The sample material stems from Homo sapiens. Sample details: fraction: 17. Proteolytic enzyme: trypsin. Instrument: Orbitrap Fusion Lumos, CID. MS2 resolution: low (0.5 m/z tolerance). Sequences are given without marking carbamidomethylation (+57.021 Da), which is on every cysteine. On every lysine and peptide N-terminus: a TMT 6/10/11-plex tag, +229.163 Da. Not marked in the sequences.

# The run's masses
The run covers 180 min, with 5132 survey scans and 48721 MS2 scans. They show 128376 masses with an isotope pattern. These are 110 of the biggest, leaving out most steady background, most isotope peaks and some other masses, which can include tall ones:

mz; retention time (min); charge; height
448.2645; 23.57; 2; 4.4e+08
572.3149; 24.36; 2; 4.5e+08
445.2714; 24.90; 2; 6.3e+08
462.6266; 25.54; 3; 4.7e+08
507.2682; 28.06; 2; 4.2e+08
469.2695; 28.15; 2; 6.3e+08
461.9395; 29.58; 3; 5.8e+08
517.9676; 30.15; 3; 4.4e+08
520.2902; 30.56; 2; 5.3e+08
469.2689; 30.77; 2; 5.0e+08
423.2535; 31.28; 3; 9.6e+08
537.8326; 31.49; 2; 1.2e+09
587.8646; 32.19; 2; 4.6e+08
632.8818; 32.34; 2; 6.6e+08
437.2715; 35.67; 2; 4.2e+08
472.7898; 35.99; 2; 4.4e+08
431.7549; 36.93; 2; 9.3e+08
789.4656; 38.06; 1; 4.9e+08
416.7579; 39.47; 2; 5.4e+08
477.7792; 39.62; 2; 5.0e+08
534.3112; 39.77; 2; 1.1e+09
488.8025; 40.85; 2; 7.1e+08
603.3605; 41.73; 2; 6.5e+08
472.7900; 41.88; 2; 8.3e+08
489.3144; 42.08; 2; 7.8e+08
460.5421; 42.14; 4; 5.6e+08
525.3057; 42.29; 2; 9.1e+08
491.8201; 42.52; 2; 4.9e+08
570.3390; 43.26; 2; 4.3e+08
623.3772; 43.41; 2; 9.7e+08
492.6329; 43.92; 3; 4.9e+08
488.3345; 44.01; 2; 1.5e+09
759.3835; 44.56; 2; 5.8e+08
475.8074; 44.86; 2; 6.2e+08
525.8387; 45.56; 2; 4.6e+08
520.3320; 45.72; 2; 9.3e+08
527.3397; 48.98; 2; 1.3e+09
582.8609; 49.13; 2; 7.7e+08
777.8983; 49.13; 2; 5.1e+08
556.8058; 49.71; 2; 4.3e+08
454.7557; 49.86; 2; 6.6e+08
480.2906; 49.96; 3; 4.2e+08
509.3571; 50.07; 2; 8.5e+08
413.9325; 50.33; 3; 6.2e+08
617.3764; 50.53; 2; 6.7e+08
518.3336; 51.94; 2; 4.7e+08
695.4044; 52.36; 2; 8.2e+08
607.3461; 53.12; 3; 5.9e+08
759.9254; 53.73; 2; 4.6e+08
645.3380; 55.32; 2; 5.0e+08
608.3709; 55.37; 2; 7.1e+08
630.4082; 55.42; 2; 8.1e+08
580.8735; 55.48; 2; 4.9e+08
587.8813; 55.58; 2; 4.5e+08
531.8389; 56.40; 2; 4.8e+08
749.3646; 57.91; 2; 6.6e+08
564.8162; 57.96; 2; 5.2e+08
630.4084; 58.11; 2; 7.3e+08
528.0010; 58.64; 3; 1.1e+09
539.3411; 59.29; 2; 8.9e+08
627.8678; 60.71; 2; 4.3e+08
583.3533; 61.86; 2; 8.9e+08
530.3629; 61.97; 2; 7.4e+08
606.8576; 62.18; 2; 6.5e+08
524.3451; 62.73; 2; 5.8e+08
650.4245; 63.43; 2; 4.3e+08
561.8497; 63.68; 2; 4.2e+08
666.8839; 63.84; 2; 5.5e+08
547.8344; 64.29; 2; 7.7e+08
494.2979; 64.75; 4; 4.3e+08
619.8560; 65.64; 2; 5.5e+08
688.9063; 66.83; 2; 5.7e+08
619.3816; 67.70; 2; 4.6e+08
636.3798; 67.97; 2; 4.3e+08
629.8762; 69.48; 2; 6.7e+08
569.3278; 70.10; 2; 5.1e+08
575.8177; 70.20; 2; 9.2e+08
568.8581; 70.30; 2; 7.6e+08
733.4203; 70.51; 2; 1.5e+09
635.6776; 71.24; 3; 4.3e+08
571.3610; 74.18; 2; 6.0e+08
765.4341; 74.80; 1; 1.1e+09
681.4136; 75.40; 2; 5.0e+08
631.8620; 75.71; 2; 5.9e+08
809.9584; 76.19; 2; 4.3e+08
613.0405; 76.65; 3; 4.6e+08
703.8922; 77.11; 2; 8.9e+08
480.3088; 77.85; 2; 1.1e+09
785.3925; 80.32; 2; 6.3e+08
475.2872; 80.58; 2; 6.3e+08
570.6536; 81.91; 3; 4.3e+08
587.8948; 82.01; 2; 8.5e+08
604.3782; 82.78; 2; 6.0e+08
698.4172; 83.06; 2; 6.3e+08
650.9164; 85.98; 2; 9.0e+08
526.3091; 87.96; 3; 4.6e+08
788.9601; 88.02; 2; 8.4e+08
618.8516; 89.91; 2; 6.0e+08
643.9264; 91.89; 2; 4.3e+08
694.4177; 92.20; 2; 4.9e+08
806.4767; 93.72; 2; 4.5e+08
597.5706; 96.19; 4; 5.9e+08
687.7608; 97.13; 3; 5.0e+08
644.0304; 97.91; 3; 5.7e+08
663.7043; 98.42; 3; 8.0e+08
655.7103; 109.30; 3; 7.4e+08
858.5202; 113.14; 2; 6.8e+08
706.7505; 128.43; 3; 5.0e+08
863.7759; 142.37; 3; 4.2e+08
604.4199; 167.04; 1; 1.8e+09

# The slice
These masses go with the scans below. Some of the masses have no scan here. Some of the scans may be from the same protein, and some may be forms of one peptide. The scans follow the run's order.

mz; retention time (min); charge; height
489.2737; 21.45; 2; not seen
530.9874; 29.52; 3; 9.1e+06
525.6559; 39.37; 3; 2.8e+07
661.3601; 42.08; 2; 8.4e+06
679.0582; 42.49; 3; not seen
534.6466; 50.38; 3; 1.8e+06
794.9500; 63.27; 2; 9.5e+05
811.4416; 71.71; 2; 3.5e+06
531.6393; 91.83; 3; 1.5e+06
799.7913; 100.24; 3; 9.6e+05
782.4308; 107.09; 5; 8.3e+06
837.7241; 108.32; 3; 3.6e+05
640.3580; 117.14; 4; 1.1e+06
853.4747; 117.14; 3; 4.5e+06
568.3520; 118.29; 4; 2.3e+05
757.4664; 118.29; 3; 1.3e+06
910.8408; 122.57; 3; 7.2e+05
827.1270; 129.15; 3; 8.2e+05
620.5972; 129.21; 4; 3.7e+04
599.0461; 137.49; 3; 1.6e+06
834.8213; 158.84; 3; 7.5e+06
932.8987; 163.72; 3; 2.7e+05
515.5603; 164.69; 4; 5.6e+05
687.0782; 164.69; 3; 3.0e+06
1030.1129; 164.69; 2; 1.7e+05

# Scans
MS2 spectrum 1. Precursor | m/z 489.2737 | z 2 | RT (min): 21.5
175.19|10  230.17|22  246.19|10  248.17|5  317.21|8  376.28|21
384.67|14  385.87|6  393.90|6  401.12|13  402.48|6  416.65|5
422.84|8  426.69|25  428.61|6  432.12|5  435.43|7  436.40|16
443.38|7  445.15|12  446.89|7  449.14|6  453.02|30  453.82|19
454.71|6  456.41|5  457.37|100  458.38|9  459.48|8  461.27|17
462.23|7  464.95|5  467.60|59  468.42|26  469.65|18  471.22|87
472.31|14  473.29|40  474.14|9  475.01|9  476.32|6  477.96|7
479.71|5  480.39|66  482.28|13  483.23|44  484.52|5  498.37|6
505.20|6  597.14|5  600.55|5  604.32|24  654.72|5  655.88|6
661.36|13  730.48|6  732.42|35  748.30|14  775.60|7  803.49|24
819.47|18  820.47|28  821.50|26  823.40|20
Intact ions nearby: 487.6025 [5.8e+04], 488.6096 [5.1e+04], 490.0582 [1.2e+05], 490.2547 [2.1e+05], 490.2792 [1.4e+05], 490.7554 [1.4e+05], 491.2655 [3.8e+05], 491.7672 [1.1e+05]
Best candidate: SGVMQAR [high]
Protein: Dedicator of cytokinesis protein 11 (DOCK11, Q5JSL3)
Interpreted peaks: 175.19 y1 | 246.19 y2 | 505.20 y4 | 661.36 y6 | 317.21 b1 | 473.29 b3 | 732.42 b5 | 803.49 b6 | 604.32 y5 or b4 | 480.39 precursor-H2O++ | 474.14 b3 isotope

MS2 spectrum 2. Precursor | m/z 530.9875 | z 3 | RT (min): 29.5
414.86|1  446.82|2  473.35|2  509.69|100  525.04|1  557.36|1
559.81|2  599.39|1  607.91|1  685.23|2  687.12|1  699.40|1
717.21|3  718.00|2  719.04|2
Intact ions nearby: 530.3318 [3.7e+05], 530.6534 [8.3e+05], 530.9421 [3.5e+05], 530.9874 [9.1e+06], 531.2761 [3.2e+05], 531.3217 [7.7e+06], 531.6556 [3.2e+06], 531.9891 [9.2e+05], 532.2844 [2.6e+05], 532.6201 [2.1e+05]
Best candidate: M(+15.99)TGKPEPK [high]
Protein: 5'-nucleotidase domain-containing protein 1 (NT5DC1, Q5TFE4)
Interpreted peaks: 473.35 y2 | 559.81 b6++

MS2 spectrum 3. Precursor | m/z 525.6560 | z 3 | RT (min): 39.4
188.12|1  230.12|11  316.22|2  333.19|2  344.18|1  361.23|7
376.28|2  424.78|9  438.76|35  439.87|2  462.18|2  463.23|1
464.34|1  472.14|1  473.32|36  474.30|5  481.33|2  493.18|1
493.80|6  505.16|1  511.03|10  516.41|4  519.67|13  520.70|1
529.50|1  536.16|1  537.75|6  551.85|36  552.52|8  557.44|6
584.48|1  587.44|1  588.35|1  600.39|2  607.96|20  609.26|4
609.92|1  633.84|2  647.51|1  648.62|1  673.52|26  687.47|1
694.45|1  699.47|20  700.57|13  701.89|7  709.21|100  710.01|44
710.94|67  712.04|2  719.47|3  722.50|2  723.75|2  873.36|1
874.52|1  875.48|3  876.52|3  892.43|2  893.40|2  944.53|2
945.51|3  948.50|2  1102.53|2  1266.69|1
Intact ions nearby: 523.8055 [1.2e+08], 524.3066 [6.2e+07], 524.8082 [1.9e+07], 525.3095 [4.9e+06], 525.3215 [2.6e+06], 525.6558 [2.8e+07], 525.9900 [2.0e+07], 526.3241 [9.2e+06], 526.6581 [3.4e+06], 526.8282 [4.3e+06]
Best candidate: MTGKPEPK [very high]
Protein: 5'-nucleotidase domain-containing protein 1 (NT5DC1, Q5TFE4)
Interpreted peaks: 473.32 y2 | 699.47 y4 | 557.44 y6++ | 607.96 y7++ | 361.23 b1 | 462.18 b2 | 438.76 b4++ | 551.85 b6++ | 600.39 b7++ | 333.19 a1 | 474.30 y2 isotope

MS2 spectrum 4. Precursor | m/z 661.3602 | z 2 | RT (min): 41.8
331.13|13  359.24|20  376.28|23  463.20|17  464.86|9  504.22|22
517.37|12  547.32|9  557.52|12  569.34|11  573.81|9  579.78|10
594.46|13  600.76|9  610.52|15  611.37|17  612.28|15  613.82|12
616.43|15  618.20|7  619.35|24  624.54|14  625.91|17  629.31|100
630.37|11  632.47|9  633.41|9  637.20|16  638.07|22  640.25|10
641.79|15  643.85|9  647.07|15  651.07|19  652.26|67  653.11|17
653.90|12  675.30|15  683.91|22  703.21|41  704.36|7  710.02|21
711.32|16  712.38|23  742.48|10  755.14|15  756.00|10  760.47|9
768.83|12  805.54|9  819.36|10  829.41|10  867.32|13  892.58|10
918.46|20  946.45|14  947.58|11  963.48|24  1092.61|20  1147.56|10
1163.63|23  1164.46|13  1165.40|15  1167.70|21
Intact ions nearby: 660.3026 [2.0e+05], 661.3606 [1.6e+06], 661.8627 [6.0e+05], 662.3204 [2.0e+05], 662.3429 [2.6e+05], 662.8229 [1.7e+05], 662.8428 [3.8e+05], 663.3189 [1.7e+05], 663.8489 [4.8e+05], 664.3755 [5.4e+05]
Best candidate: EASGEGWK [high]
Protein: CDK5 regulatory subunit-associated protein 2 (CDK5RAP2, Q96SN8)
Interpreted peaks: 376.28 y1 | 619.35 y3 | 805.54 y5 | 892.58 y6 | 963.48 y7 | 359.24 b1 | 517.37 b3 | 703.21 b5 | 946.45 b7 | 331.13 a1 | 652.26 precursor-H2O++ | 704.36 b5 isotope

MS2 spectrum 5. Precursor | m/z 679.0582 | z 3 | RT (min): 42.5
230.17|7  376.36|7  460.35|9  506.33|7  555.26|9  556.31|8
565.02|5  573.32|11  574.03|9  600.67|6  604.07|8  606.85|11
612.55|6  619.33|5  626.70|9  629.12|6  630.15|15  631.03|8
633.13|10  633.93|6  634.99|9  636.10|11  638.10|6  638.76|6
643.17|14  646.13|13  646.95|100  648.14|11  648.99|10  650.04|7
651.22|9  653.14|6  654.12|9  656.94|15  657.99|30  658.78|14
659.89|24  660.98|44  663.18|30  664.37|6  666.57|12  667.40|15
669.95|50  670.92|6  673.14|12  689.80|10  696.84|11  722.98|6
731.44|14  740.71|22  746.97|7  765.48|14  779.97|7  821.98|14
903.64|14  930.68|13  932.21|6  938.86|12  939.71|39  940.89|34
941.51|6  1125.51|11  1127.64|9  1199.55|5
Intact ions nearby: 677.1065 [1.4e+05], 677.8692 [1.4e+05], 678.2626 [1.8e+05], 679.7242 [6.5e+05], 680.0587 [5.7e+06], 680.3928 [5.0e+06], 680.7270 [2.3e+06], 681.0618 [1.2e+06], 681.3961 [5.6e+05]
Best candidate: YLHSCPESVKK [high]
Protein: 5'-nucleotidase domain-containing protein 1 (NT5DC1, Q5TFE4)
Interpreted peaks: 376.36 y1 | 460.35 y4++ | 573.32 y6++ | 696.84 y8++ | 765.48 y9++ | 506.33 b2 | 673.14 precursor-H2O+++

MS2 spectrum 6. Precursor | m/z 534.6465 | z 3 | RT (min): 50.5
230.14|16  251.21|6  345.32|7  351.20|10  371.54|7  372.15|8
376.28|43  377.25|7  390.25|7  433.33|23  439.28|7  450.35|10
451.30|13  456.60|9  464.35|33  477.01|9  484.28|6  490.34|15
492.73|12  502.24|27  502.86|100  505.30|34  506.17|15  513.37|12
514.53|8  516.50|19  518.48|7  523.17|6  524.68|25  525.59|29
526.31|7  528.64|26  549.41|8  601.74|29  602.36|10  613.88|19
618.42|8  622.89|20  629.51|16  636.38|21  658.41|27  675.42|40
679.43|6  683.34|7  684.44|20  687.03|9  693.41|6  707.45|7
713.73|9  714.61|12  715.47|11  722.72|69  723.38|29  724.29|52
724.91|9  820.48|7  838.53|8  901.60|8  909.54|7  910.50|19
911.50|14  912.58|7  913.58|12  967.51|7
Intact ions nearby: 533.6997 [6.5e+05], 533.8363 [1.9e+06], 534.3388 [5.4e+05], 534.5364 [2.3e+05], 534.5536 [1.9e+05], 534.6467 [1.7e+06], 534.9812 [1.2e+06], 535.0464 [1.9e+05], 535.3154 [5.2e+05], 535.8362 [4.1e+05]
Best candidate: DRISPEGLEK [very high]
Protein: Telomerase-binding protein EST1A (SMG6, Q86US8)
Interpreted peaks: 376.28 y1 | 505.30 y2 | 618.42 y3 | 675.42 y4 | 901.60 y6 | 451.30 y6++ | 629.51 y9++ | 345.32 b1 | 251.21 b2++ | 351.20 b4++ | 464.35 b6++ | 492.73 b7++ | 549.41 b8++ | 613.88 b9++ | 658.41 y4-NH3 | 683.34 b4-H2O | 684.44 b4-NH3 | 909.54 b6-H2O | 967.51 b7-NH3 | 528.64 precursor-H2O+++ | 377.25 y1 isotope | 506.17 y2 isotope

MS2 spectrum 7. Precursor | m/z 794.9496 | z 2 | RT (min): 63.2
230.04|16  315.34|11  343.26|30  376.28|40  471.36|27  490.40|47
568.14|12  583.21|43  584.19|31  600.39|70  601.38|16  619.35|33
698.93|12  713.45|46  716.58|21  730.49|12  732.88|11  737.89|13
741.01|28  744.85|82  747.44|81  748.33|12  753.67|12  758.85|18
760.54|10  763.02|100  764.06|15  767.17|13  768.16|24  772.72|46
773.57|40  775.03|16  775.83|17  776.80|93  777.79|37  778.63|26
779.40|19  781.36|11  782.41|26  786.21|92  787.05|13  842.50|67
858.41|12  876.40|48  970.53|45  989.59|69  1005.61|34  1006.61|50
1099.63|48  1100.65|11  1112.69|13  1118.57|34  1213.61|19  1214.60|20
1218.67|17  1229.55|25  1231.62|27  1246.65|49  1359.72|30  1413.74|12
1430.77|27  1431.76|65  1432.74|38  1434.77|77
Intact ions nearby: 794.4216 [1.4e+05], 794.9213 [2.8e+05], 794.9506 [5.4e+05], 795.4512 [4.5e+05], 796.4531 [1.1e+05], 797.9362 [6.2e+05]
Best candidate: LQELEQENK [very high]
Protein: A-kinase anchor protein 9 (AKAP9, Q99996)
Interpreted peaks: 376.28 y1 | 490.40 y2 | 619.35 y3 | 747.44 y4 | 876.40 y5 | 989.59 y6 | 1118.57 y7 | 1246.65 y8 | 343.26 b1 | 471.36 b2 | 600.39 b3 | 713.45 b4 | 842.50 b5 | 970.53 b6 | 1099.63 b7 | 1213.61 b8 | 730.49 y4-NH3 | 858.41 y5-H2O | 1229.55 y8-NH3 | 315.34 a1 | 786.21 precursor-H2O++ | 748.33 y4 isotope | 1100.65 b7 isotope

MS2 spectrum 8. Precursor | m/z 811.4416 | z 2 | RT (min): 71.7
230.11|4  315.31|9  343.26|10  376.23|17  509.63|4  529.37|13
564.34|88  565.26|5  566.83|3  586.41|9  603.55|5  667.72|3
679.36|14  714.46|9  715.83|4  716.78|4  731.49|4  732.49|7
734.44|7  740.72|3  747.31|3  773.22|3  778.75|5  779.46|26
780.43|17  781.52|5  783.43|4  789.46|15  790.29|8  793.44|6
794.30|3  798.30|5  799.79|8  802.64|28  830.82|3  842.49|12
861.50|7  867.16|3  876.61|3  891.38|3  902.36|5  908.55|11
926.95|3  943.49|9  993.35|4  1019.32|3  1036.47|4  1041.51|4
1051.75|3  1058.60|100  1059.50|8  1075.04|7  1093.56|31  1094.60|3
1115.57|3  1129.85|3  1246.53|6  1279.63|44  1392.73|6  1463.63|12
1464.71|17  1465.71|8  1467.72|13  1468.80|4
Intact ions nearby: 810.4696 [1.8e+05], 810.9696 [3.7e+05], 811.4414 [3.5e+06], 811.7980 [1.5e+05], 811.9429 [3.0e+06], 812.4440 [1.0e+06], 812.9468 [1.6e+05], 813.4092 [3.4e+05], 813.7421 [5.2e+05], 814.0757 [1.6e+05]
Best candidate: IWGQQTDGMK [very high]
Protein: A-kinase anchor protein 9 (AKAP9, Q99996)
Interpreted peaks: 376.23 y1 | 564.34 y3 | 679.36 y4 | 780.43 y5 | 908.55 y6 | 1036.47 y7 | 1093.56 y8 | 1279.63 y9 | 343.26 b1 | 529.37 b2 | 586.41 b3 | 714.46 b4 | 842.49 b5 | 943.49 b6 | 1058.60 b7 | 1115.57 b8 | 1246.53 b9 | 891.38 y6-NH3 | 1041.51 b7-NH3 | 315.31 a1 | 802.64 precursor-H2O++ | 565.26 y3 isotope | 781.52 y5 isotope | 1059.50 b7 isotope | 1094.60 y8 isotope

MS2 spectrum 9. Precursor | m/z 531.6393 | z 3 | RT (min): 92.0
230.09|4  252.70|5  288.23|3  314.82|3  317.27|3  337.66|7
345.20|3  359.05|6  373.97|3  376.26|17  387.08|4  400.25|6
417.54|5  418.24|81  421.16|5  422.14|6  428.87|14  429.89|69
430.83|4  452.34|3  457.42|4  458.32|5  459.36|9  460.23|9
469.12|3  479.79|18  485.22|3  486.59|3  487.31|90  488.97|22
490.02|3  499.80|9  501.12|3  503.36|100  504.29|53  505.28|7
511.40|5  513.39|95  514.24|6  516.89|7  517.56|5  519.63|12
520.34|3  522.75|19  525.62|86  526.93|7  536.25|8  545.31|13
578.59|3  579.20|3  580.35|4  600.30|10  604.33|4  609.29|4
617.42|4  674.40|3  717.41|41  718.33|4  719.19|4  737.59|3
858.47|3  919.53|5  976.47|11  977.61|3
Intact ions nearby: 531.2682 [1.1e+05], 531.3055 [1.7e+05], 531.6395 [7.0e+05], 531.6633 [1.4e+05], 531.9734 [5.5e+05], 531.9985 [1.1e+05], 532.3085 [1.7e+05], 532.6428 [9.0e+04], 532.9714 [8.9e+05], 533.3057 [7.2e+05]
Best candidate: DVFQQEIQK [very high]
Protein: A-kinase anchor protein 9 (AKAP9, Q99996)
Interpreted peaks: 376.26 y1 | 617.42 y3 | 345.20 b1 | 976.47 b6 | 488.97 b6++ | 545.31 b7++ | 487.31 y2-NH3 | 428.87 y5-H2O++ | 479.79 b6-H2O++ | 317.27 a1 | 600.30 y3-NH3 or b8-H2O++ | 525.62 precursor-H2O+++ | 977.61 b6 isotope

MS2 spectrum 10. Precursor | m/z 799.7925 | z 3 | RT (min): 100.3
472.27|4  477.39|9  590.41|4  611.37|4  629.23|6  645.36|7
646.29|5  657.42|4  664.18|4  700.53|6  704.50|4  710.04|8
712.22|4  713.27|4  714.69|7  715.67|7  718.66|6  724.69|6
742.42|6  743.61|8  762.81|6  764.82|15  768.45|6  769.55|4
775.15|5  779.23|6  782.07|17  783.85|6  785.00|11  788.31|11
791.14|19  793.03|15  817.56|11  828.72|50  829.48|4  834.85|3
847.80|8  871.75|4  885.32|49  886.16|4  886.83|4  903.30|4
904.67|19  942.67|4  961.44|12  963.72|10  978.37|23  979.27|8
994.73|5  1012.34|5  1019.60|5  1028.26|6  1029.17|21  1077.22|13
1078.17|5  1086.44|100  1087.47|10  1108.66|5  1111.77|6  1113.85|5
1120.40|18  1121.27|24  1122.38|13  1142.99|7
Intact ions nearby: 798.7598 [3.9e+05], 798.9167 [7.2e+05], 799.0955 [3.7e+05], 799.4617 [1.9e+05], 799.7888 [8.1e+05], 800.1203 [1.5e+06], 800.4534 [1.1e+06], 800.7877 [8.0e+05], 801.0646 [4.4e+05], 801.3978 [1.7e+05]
Best candidate: IETMQFEKDNLITK [very high]
Protein: A-kinase anchor protein 9 (AKAP9, Q99996)
Interpreted peaks: 477.39 y2 | 590.41 y3 | 817.56 y5 | 710.04 y8++ | 963.72 y12++ | 1028.26 y13++ | 472.27 b2 | 704.50 b4 | 1108.66 b7 | 791.14 b9++ | 904.67 b11++ | 782.07 b9-H2O++ | 961.44 b6-H2O or b12++

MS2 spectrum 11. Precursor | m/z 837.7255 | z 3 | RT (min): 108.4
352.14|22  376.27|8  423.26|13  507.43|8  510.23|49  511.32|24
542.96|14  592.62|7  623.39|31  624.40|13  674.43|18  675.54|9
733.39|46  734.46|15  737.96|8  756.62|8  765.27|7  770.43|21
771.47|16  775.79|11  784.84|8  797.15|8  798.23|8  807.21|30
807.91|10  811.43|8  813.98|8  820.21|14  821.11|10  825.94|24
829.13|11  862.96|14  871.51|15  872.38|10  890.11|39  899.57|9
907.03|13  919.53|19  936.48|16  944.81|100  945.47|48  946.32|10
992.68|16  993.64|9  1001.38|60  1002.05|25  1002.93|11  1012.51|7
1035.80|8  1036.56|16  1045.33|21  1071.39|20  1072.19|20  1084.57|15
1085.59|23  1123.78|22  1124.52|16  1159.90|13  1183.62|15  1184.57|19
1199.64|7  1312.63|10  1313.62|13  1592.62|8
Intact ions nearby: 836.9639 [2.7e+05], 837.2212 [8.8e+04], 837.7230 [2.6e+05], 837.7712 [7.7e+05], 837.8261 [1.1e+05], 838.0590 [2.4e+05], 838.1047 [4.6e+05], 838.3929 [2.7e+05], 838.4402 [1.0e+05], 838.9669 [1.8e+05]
Best candidate: SDELPNQMSMDDWPEMK [high]
Protein: Alpha-methylacyl-CoA racemase (AMACR, Q9UHK6)
Interpreted peaks: 376.27 y1 | 507.43 y2 | 733.39 y4 | 813.98 y11++ | 674.43 b4 | 1592.62 b12 | 797.15 b12++ | 890.11 b13++ | 919.53 y5 or y13++ | 675.54 b4 isotope | 734.46 y4 isotope

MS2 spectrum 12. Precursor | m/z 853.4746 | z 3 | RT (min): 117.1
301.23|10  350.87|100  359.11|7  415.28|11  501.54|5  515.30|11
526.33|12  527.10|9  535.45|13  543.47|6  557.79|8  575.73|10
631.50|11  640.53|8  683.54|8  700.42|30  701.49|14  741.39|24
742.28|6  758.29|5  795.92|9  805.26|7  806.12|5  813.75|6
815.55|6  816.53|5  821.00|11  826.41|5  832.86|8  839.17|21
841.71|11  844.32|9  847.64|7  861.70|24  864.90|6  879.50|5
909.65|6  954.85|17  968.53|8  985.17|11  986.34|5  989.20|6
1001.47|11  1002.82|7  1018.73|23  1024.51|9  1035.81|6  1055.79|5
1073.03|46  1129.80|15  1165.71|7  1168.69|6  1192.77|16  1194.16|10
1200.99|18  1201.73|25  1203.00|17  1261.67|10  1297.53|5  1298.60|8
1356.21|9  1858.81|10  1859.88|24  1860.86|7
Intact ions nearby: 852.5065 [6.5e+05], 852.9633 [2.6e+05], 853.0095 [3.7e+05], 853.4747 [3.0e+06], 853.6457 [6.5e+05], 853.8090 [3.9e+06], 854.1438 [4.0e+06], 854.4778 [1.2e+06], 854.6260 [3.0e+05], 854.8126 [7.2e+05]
Best candidate: ANPTQLNTVEFLWDPAKR [very high]
Protein: Alpha-globin transcription factor CP2 (TFCP2, Q12800)
Interpreted peaks: 700.42 y4 | 350.87 y4++ | 815.55 y5 | 1001.47 y6 | 501.54 y6++ | 557.79 y7++ | 1261.67 y8 | 631.50 y8++ | 795.92 y11++ | 909.65 y13++ | 1024.51 y15++ | 1073.03 y16++ | 1129.80 y17++ | 301.23 b1 | 415.28 b2 | 741.39 b5 | 968.53 b7 | 535.45 b8++ | 1168.69 b9 | 1297.53 b10 | 1858.81 b14 | 1192.77 b17++ | 515.30 y2-NH3 | 575.73 b9-H2O++ | 640.53 b10-H2O++ | 826.41 a6 | 847.64 precursor-H2O+++ | 701.49 y4 isotope | 742.28 b5 isotope

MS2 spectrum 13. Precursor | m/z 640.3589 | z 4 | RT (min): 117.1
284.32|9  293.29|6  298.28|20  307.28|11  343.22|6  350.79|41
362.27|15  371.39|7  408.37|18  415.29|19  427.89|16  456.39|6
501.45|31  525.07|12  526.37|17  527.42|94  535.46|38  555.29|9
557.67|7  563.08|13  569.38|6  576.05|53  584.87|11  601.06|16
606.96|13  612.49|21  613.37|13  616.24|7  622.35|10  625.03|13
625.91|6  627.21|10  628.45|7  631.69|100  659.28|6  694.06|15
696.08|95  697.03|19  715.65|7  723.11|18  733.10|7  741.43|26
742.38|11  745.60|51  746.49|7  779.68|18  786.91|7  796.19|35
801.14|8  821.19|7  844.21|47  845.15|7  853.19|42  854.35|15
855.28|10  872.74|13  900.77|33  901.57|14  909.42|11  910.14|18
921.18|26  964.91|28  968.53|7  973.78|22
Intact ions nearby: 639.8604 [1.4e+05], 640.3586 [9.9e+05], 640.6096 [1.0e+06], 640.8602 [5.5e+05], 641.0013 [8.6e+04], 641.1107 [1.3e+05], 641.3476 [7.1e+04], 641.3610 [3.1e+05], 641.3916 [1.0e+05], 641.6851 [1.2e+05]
The same neutral mass as scan 12, at another charge and at about the same time. The peaks in common include scan 12's b5, b7, b8++, y4++, y6++, y8++, y11++ and y13++.
Best candidate: ANPTQLNTVEFLWDPAKR [very high]
Protein: Alpha-globin transcription factor CP2 (TFCP2, Q12800)
Interpreted peaks: 350.79 y4++ | 408.37 y5++ | 501.45 y6++ | 631.69 y8++ | 696.08 y9++ | 745.60 y10++ | 796.19 y11++ | 853.19 y12++ | 909.42 y13++ | 606.96 y13+++ | 973.78 y14++ | 715.65 y16+++ | 415.29 b2 | 741.43 b5 | 968.53 b7 | 535.46 b8++ | 584.87 b9++ | 723.11 b11++ | 779.68 b12++ | 872.74 b13++ | 786.91 y11-H2O++ | 576.05 b9-H2O++ | 921.18 b14-H2O++ | 742.38 b5 isotope

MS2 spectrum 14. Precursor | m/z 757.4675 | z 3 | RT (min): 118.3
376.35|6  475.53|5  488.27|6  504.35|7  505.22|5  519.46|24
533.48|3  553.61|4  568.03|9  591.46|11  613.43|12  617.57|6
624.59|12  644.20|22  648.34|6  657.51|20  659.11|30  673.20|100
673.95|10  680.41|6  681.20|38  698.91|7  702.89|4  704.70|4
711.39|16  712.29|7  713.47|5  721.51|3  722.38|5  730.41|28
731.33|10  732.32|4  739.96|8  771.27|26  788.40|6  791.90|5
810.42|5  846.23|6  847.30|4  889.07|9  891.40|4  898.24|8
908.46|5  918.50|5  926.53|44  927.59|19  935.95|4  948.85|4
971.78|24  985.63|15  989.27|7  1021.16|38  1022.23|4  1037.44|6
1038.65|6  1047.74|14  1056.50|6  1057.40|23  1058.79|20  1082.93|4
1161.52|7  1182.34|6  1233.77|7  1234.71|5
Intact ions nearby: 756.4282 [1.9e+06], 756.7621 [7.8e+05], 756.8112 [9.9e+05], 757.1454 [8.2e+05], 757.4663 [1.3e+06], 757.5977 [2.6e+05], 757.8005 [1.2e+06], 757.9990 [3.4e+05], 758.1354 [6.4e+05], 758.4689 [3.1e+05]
Best candidate: VFGFKPPIPVPEQK [very high]
Protein: Glucose 1,6-bisphosphate synthase (PGM2L1, Q6PCE3)
Interpreted peaks: 376.35 y1 | 504.35 y2 | 730.41 y4 | 926.53 y6 | 1233.77 y9 | 617.57 y9++ | 898.24 y12++ | 971.78 y13++ | 533.48 b3 | 680.41 b4 | 519.46 b5++ | 568.03 b6++ | 673.20 b8++ | 721.51 b9++ | 771.27 b10++ | 908.46 y6-H2O | 889.07 y12-H2O++ | 731.33 y4 isotope | 927.59 y6 isotope | 1234.71 y9 isotope

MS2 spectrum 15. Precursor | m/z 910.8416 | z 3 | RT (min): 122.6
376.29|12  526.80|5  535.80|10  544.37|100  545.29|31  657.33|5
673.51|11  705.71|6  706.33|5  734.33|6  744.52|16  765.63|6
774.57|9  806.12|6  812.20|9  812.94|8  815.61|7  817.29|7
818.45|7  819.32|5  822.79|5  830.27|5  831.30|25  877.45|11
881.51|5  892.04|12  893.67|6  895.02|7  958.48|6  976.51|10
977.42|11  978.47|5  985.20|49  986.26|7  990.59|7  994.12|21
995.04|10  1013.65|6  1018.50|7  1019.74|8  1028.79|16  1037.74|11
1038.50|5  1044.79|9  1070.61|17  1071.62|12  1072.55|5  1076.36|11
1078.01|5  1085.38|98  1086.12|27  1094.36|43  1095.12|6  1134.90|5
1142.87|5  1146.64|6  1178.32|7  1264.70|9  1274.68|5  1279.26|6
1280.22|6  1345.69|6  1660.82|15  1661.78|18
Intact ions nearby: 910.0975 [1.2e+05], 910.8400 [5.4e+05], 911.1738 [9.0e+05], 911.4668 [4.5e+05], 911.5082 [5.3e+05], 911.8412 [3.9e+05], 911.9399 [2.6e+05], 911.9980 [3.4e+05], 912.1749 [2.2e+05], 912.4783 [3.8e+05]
Best candidate: FGDVGLSAGLQASDLPASASLPAK [very high]
Protein: Amino acid transporter heavy chain SLC3A2 (SLC3A2, P08195)
Interpreted peaks: 376.29 y1 | 544.37 y3 | 657.33 y4 | 744.52 y5 | 815.61 y6 | 1070.61 y9 | 535.80 y9++ | 1013.65 y19++ | 818.45 b6 | 976.51 b8 | 1146.64 b10 | 1274.68 b11 | 1345.69 b12 | 673.51 b12++ | 774.57 b14++ | 1660.82 b15 | 831.30 b15++ | 994.12 b19++ | 1037.74 b20++ | 1094.36 b21++ | 985.20 b19-H2O++ | 1028.79 b20-H2O++ | 1085.38 b21-H2O++ | 877.45 a7 | 545.29 y3 isotope | 819.32 b6 isotope | 1071.62 y9 isotope | 1661.78 b15 isotope

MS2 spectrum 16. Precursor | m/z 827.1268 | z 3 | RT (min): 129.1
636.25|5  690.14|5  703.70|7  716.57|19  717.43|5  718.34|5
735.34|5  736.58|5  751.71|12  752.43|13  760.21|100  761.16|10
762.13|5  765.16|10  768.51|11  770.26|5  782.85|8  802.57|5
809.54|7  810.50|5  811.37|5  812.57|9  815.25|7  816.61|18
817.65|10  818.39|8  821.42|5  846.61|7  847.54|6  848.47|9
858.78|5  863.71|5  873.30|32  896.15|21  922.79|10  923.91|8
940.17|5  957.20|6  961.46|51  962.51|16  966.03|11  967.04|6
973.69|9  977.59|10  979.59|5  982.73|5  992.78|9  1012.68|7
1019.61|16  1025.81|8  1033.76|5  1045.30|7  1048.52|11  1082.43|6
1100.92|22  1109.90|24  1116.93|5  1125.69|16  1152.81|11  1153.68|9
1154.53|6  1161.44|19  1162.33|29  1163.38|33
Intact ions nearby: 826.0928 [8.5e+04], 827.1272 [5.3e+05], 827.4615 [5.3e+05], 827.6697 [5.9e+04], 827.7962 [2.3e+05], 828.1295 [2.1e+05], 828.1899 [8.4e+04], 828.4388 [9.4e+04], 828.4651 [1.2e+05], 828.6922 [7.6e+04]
Best candidate: SLSTVEDLKAEIVSASESR [very high]
Protein: A-kinase anchor protein 9 (AKAP9, Q99996)
Interpreted peaks: 636.25 y6 | 735.34 y7 | 848.47 y8 | 977.59 y9 | 1048.52 y10 | 760.21 y12++ | 846.61 b6 | 961.46 b7 | 716.57 b9++ | 752.43 b10++ | 816.61 b11++ | 873.30 b12++ | 966.03 b14++ | 1109.90 b17++ | 992.78 b15-H2O++ | 922.79 b13++ or y15-H2O++ | 962.51 b7 isotope

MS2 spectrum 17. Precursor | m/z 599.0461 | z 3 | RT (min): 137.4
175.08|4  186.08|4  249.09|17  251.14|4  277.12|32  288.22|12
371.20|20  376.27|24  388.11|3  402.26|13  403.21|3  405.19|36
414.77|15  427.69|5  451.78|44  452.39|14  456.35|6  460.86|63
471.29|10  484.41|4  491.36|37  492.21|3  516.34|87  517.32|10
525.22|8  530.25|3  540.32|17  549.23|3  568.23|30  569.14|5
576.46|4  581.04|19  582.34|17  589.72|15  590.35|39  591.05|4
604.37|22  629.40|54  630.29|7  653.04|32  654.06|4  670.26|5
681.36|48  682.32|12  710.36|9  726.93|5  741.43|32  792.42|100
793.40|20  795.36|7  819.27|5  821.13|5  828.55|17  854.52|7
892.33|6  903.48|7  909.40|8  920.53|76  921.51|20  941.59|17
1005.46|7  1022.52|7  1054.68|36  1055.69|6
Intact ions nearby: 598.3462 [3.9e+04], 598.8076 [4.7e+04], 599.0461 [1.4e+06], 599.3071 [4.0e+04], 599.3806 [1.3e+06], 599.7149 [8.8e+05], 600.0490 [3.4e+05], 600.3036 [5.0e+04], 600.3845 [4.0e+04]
Best candidate: LLPQFLLHLDK [very high]
Protein: Carnosine N-methyltransferase (CARNMT1, Q8N4J0)
Interpreted peaks: 376.27 y1 | 491.36 y2 | 604.37 y3 | 741.43 y4 | 371.20 y4++ | 854.52 y5 | 427.69 y5++ | 484.41 y6++ | 726.93 y10++ | 456.35 b2 | 681.36 b4 | 828.55 b5 | 414.77 b5++ | 941.59 b6 | 471.29 b6++ | 1054.68 b7 | 653.04 b9++ | 710.36 b10++ | 492.21 y2 isotope | 682.32 b4 isotope | 1055.69 b7 isotope

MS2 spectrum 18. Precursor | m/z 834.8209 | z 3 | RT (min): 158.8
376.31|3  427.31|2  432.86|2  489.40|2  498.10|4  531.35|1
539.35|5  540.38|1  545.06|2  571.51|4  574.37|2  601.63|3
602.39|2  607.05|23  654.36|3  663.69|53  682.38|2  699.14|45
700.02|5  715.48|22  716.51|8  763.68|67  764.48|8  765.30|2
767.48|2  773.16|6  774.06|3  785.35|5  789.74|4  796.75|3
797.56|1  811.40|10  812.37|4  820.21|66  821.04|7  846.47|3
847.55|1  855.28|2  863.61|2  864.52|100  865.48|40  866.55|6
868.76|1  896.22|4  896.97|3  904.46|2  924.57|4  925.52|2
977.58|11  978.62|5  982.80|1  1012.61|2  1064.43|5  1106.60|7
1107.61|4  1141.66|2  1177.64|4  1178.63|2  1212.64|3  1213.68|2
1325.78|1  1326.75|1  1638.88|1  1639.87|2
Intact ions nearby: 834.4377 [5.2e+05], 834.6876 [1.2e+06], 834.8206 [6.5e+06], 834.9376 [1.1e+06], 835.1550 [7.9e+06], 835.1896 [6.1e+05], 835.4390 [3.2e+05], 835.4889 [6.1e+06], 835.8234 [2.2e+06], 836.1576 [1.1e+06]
Best candidate: STIAIPSIEAIAELPLDYK [very high]
Protein: 5'-nucleotidase domain-containing protein 1 (NT5DC1, Q5TFE4)
Interpreted peaks: 376.31 y1 | 539.35 y2 | 654.36 y3 | 767.48 y4 | 864.52 y5 | 432.86 y5++ | 977.58 y6 | 489.40 y6++ | 1106.60 y7 | 1177.64 y8 | 531.35 b3 | 602.39 b4 | 715.48 b5 | 1012.61 b8 | 1141.66 b9 | 571.51 b9++ | 1212.64 b10 | 607.05 b10++ | 1325.78 b11 | 663.69 b11++ | 699.14 b12++ | 763.68 b13++ | 820.21 b14++ | 811.40 b14-H2O++ or b14-NH3++ | 540.38 y2 isotope | 716.51 b5 isotope | 865.48 y5 isotope | 978.62 y6 isotope | 1107.61 y7 isotope | 1178.63 y8 isotope | 1213.68 b10 isotope | 1326.75 b11 isotope

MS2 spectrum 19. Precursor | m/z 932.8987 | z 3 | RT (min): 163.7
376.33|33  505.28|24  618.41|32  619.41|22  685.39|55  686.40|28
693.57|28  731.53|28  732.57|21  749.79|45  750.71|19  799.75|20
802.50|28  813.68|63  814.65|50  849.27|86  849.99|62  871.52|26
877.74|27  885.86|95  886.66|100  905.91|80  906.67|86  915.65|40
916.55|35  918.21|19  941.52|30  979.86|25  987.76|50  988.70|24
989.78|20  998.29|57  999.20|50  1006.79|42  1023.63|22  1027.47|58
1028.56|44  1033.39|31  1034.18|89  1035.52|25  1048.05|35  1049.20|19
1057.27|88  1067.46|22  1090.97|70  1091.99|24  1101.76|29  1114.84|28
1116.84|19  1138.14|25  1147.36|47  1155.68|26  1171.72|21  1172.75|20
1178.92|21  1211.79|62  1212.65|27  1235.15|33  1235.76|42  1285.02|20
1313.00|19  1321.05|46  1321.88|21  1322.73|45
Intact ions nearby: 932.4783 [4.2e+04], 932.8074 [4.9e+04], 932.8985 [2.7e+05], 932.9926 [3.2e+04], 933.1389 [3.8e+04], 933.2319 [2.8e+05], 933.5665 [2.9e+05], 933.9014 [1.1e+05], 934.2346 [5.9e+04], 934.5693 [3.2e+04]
Best candidate: VLQDNLDKLQALANALLEK [very high]
Protein: Mitochondrial inner membrane m-AAA protease component paraplegin (SPG7, Q9UQ90)
Interpreted peaks: 376.33 y1 | 505.28 y2 | 618.41 y3 | 731.53 y4 | 802.50 y5 | 987.76 y7 | 1171.72 y9 | 885.86 y12++ | 1235.15 y18++ | 685.39 b4 | 1027.47 b7 | 749.79 b9++ | 813.68 b10++ | 849.27 b11++ | 905.91 b12++ | 941.52 b13++ | 998.29 b14++ | 686.40 b4 isotope | 988.70 y7 isotope | 1028.56 b7 isotope

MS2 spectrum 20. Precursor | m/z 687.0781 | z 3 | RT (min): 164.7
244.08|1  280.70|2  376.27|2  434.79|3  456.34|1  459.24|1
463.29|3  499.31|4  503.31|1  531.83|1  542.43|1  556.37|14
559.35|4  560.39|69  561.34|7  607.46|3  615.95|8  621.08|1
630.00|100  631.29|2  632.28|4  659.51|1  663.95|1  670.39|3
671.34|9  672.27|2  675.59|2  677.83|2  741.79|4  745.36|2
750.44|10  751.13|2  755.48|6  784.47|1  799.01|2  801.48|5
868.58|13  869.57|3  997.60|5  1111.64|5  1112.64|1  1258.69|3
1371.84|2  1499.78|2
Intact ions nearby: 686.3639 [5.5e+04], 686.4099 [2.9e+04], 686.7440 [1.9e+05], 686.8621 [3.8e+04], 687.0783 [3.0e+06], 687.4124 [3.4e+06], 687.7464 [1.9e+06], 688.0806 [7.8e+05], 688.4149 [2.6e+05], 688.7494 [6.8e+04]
Best candidate: LIDALIENFLQPSK [very high]
Protein: Glucose 1,6-bisphosphate synthase (PGM2L1, Q6PCE3)
Interpreted peaks: 376.27 y1 | 463.29 y2 | 560.39 y3 | 801.48 y5 | 456.34 b2 | 755.48 b5 | 868.58 b6 | 434.79 b6++ | 997.60 b7 | 499.31 b7++ | 1111.64 b8 | 556.37 b8++ | 1258.69 b9 | 630.00 b9++ | 1371.84 b10 | 1499.78 b11 | 750.44 b11++ | 670.39 y4-H2O | 671.34 y4-NH3 | 561.34 y3 isotope | 672.27 y4-NH3 isotope | 869.57 b6 isotope | 1112.64 b8 isotope

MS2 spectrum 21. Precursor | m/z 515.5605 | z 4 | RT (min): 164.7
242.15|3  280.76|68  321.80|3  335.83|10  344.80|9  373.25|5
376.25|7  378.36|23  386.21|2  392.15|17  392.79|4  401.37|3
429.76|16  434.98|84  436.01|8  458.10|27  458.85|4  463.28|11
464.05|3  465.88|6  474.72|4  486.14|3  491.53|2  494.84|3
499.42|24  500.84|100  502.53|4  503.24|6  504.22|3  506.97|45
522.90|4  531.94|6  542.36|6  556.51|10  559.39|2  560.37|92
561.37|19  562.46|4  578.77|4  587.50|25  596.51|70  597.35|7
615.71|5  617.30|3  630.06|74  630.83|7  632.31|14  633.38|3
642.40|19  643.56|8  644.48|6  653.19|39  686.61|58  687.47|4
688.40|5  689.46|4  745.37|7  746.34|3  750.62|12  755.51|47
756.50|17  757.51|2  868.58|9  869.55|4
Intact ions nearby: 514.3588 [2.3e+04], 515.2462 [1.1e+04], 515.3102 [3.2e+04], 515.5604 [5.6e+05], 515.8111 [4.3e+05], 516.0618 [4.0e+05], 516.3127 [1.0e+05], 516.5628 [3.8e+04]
Same neutral mass as scan 20, in a different charge state and at about the same time. Shared peaks include scan 20's b6++, b7++, b8++, b9++, b11++, y1, y2 and y3.
Best candidate: LIDALIENFLQPSK [very high]
Protein: Glucose 1,6-bisphosphate synthase (PGM2L1, Q6PCE3)
Interpreted peaks: 376.25 y1 | 463.28 y2 | 560.37 y3 | 280.76 y3++ | 688.40 y4 | 344.80 y4++ | 531.94 y7++ | 596.51 y8++ | 653.19 y9++ | 642.40 b4 | 755.51 b5 | 378.36 b5++ | 868.58 b6 | 434.98 b6++ | 499.42 b7++ | 556.51 b8++ | 630.06 b9++ | 686.61 b10++ | 750.62 b11++ | 542.36 y3-H2O | 587.50 y8-H2O++ | 561.37 y3 isotope | 643.56 b4 isotope | 756.50 b5 isotope | 869.55 b6 isotope

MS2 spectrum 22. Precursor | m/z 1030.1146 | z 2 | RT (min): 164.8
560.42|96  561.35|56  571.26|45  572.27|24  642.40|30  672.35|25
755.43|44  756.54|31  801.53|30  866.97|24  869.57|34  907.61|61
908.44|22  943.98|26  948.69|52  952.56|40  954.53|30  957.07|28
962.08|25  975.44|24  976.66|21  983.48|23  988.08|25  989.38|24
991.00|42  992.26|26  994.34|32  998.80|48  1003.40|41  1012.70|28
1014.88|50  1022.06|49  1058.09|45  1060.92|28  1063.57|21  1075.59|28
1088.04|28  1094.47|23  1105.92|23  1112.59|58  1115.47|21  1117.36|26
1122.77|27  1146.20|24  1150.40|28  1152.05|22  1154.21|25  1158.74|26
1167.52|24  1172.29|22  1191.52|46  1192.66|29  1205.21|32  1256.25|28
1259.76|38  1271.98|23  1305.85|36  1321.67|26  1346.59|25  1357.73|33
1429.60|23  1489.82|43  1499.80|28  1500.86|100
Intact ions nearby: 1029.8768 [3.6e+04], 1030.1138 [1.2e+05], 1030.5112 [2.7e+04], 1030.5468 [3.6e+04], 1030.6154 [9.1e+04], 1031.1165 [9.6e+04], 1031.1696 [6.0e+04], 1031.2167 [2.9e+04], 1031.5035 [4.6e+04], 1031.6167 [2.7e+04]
Same neutral mass as scan 21, at another charge and at about the same time. Shared peaks include that scan's b4, b5 and y3.
Best candidate: LIDALIENFLQPSK [very high]
Protein: Glucose 1,6-bisphosphate synthase (PGM2L1, Q6PCE3)
Interpreted peaks: 560.42 y3 | 801.53 y5 | 948.69 y6 | 1191.52 y8 | 571.26 b3 | 642.40 b4 | 755.43 b5 | 1499.80 b11 | 1094.47 b8-NH3 | 1192.66 y8 isotope

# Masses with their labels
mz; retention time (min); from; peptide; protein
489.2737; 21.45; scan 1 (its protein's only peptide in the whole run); SGVMQAR; DOCK11 (rests on one peptide)
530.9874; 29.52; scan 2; M(+15.99)TGKPEPK; NT5DC1
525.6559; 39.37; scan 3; MTGKPEPK; NT5DC1
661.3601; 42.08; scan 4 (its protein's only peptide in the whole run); EASGEGWK; CDK5RAP2 (rests on one peptide)
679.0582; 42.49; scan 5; YLHSCPESVKK; NT5DC1
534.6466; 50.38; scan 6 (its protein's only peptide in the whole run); DRISPEGLEK; SMG6 (rests on one peptide)
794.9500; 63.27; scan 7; LQELEQENK; AKAP9
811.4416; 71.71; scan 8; IWGQQTDGMK; AKAP9
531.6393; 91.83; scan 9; DVFQQEIQK; AKAP9
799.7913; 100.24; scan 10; IETMQFEKDNLITK; AKAP9
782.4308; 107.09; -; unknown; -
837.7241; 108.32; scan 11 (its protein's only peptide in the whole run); SDELPNQMSMDDWPEMK; AMACR (rests on one peptide)
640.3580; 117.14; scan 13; ANPTQLNTVEFLWDPAKR; TFCP2
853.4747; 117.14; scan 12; ANPTQLNTVEFLWDPAKR; TFCP2
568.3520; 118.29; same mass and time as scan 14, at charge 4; VFGFKPPIPVPEQK; PGM2L1
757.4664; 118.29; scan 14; VFGFKPPIPVPEQK; PGM2L1
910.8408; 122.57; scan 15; FGDVGLSAGLQASDLPASASLPAK; SLC3A2
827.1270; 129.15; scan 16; SLSTVEDLKAEIVSASESR; AKAP9
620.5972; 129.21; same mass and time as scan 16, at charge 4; SLSTVEDLKAEIVSASESR; AKAP9
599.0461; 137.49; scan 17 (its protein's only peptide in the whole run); LLPQFLLHLDK; CARNMT1 (rests on one peptide)
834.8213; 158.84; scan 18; STIAIPSIEAIAELPLDYK; NT5DC1
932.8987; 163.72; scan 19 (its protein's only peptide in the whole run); VLQDNLDKLQALANALLEK; SPG7 (rests on one peptide)
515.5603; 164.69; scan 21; LIDALIENFLQPSK; PGM2L1
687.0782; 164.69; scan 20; LIDALIENFLQPSK; PGM2L1
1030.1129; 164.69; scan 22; LIDALIENFLQPSK; PGM2L1

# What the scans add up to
- Scans 2, 3, 5 and 18: 3 peptides of 5'-nucleotidase domain-containing protein 1 (NT5DC1, Q5TFE4). These scans cover residues 193-203, 300-307 and 406-424 of its 455 residues.
- Scans 7, 8, 9, 10 and 16: 5 peptides of A-kinase anchor protein 9 (AKAP9, Q99996). These scans cover residues 564-582, 678-691, 1280-1289, 2081-2089 and 2244-2252 of its 3907 residues.
- Scans 14, 20, 21 and 22: 2 peptides of Glucose 1,6-bisphosphate synthase (PGM2L1, Q6PCE3). These scans cover residues 279-292 and 601-614 of its 622 residues.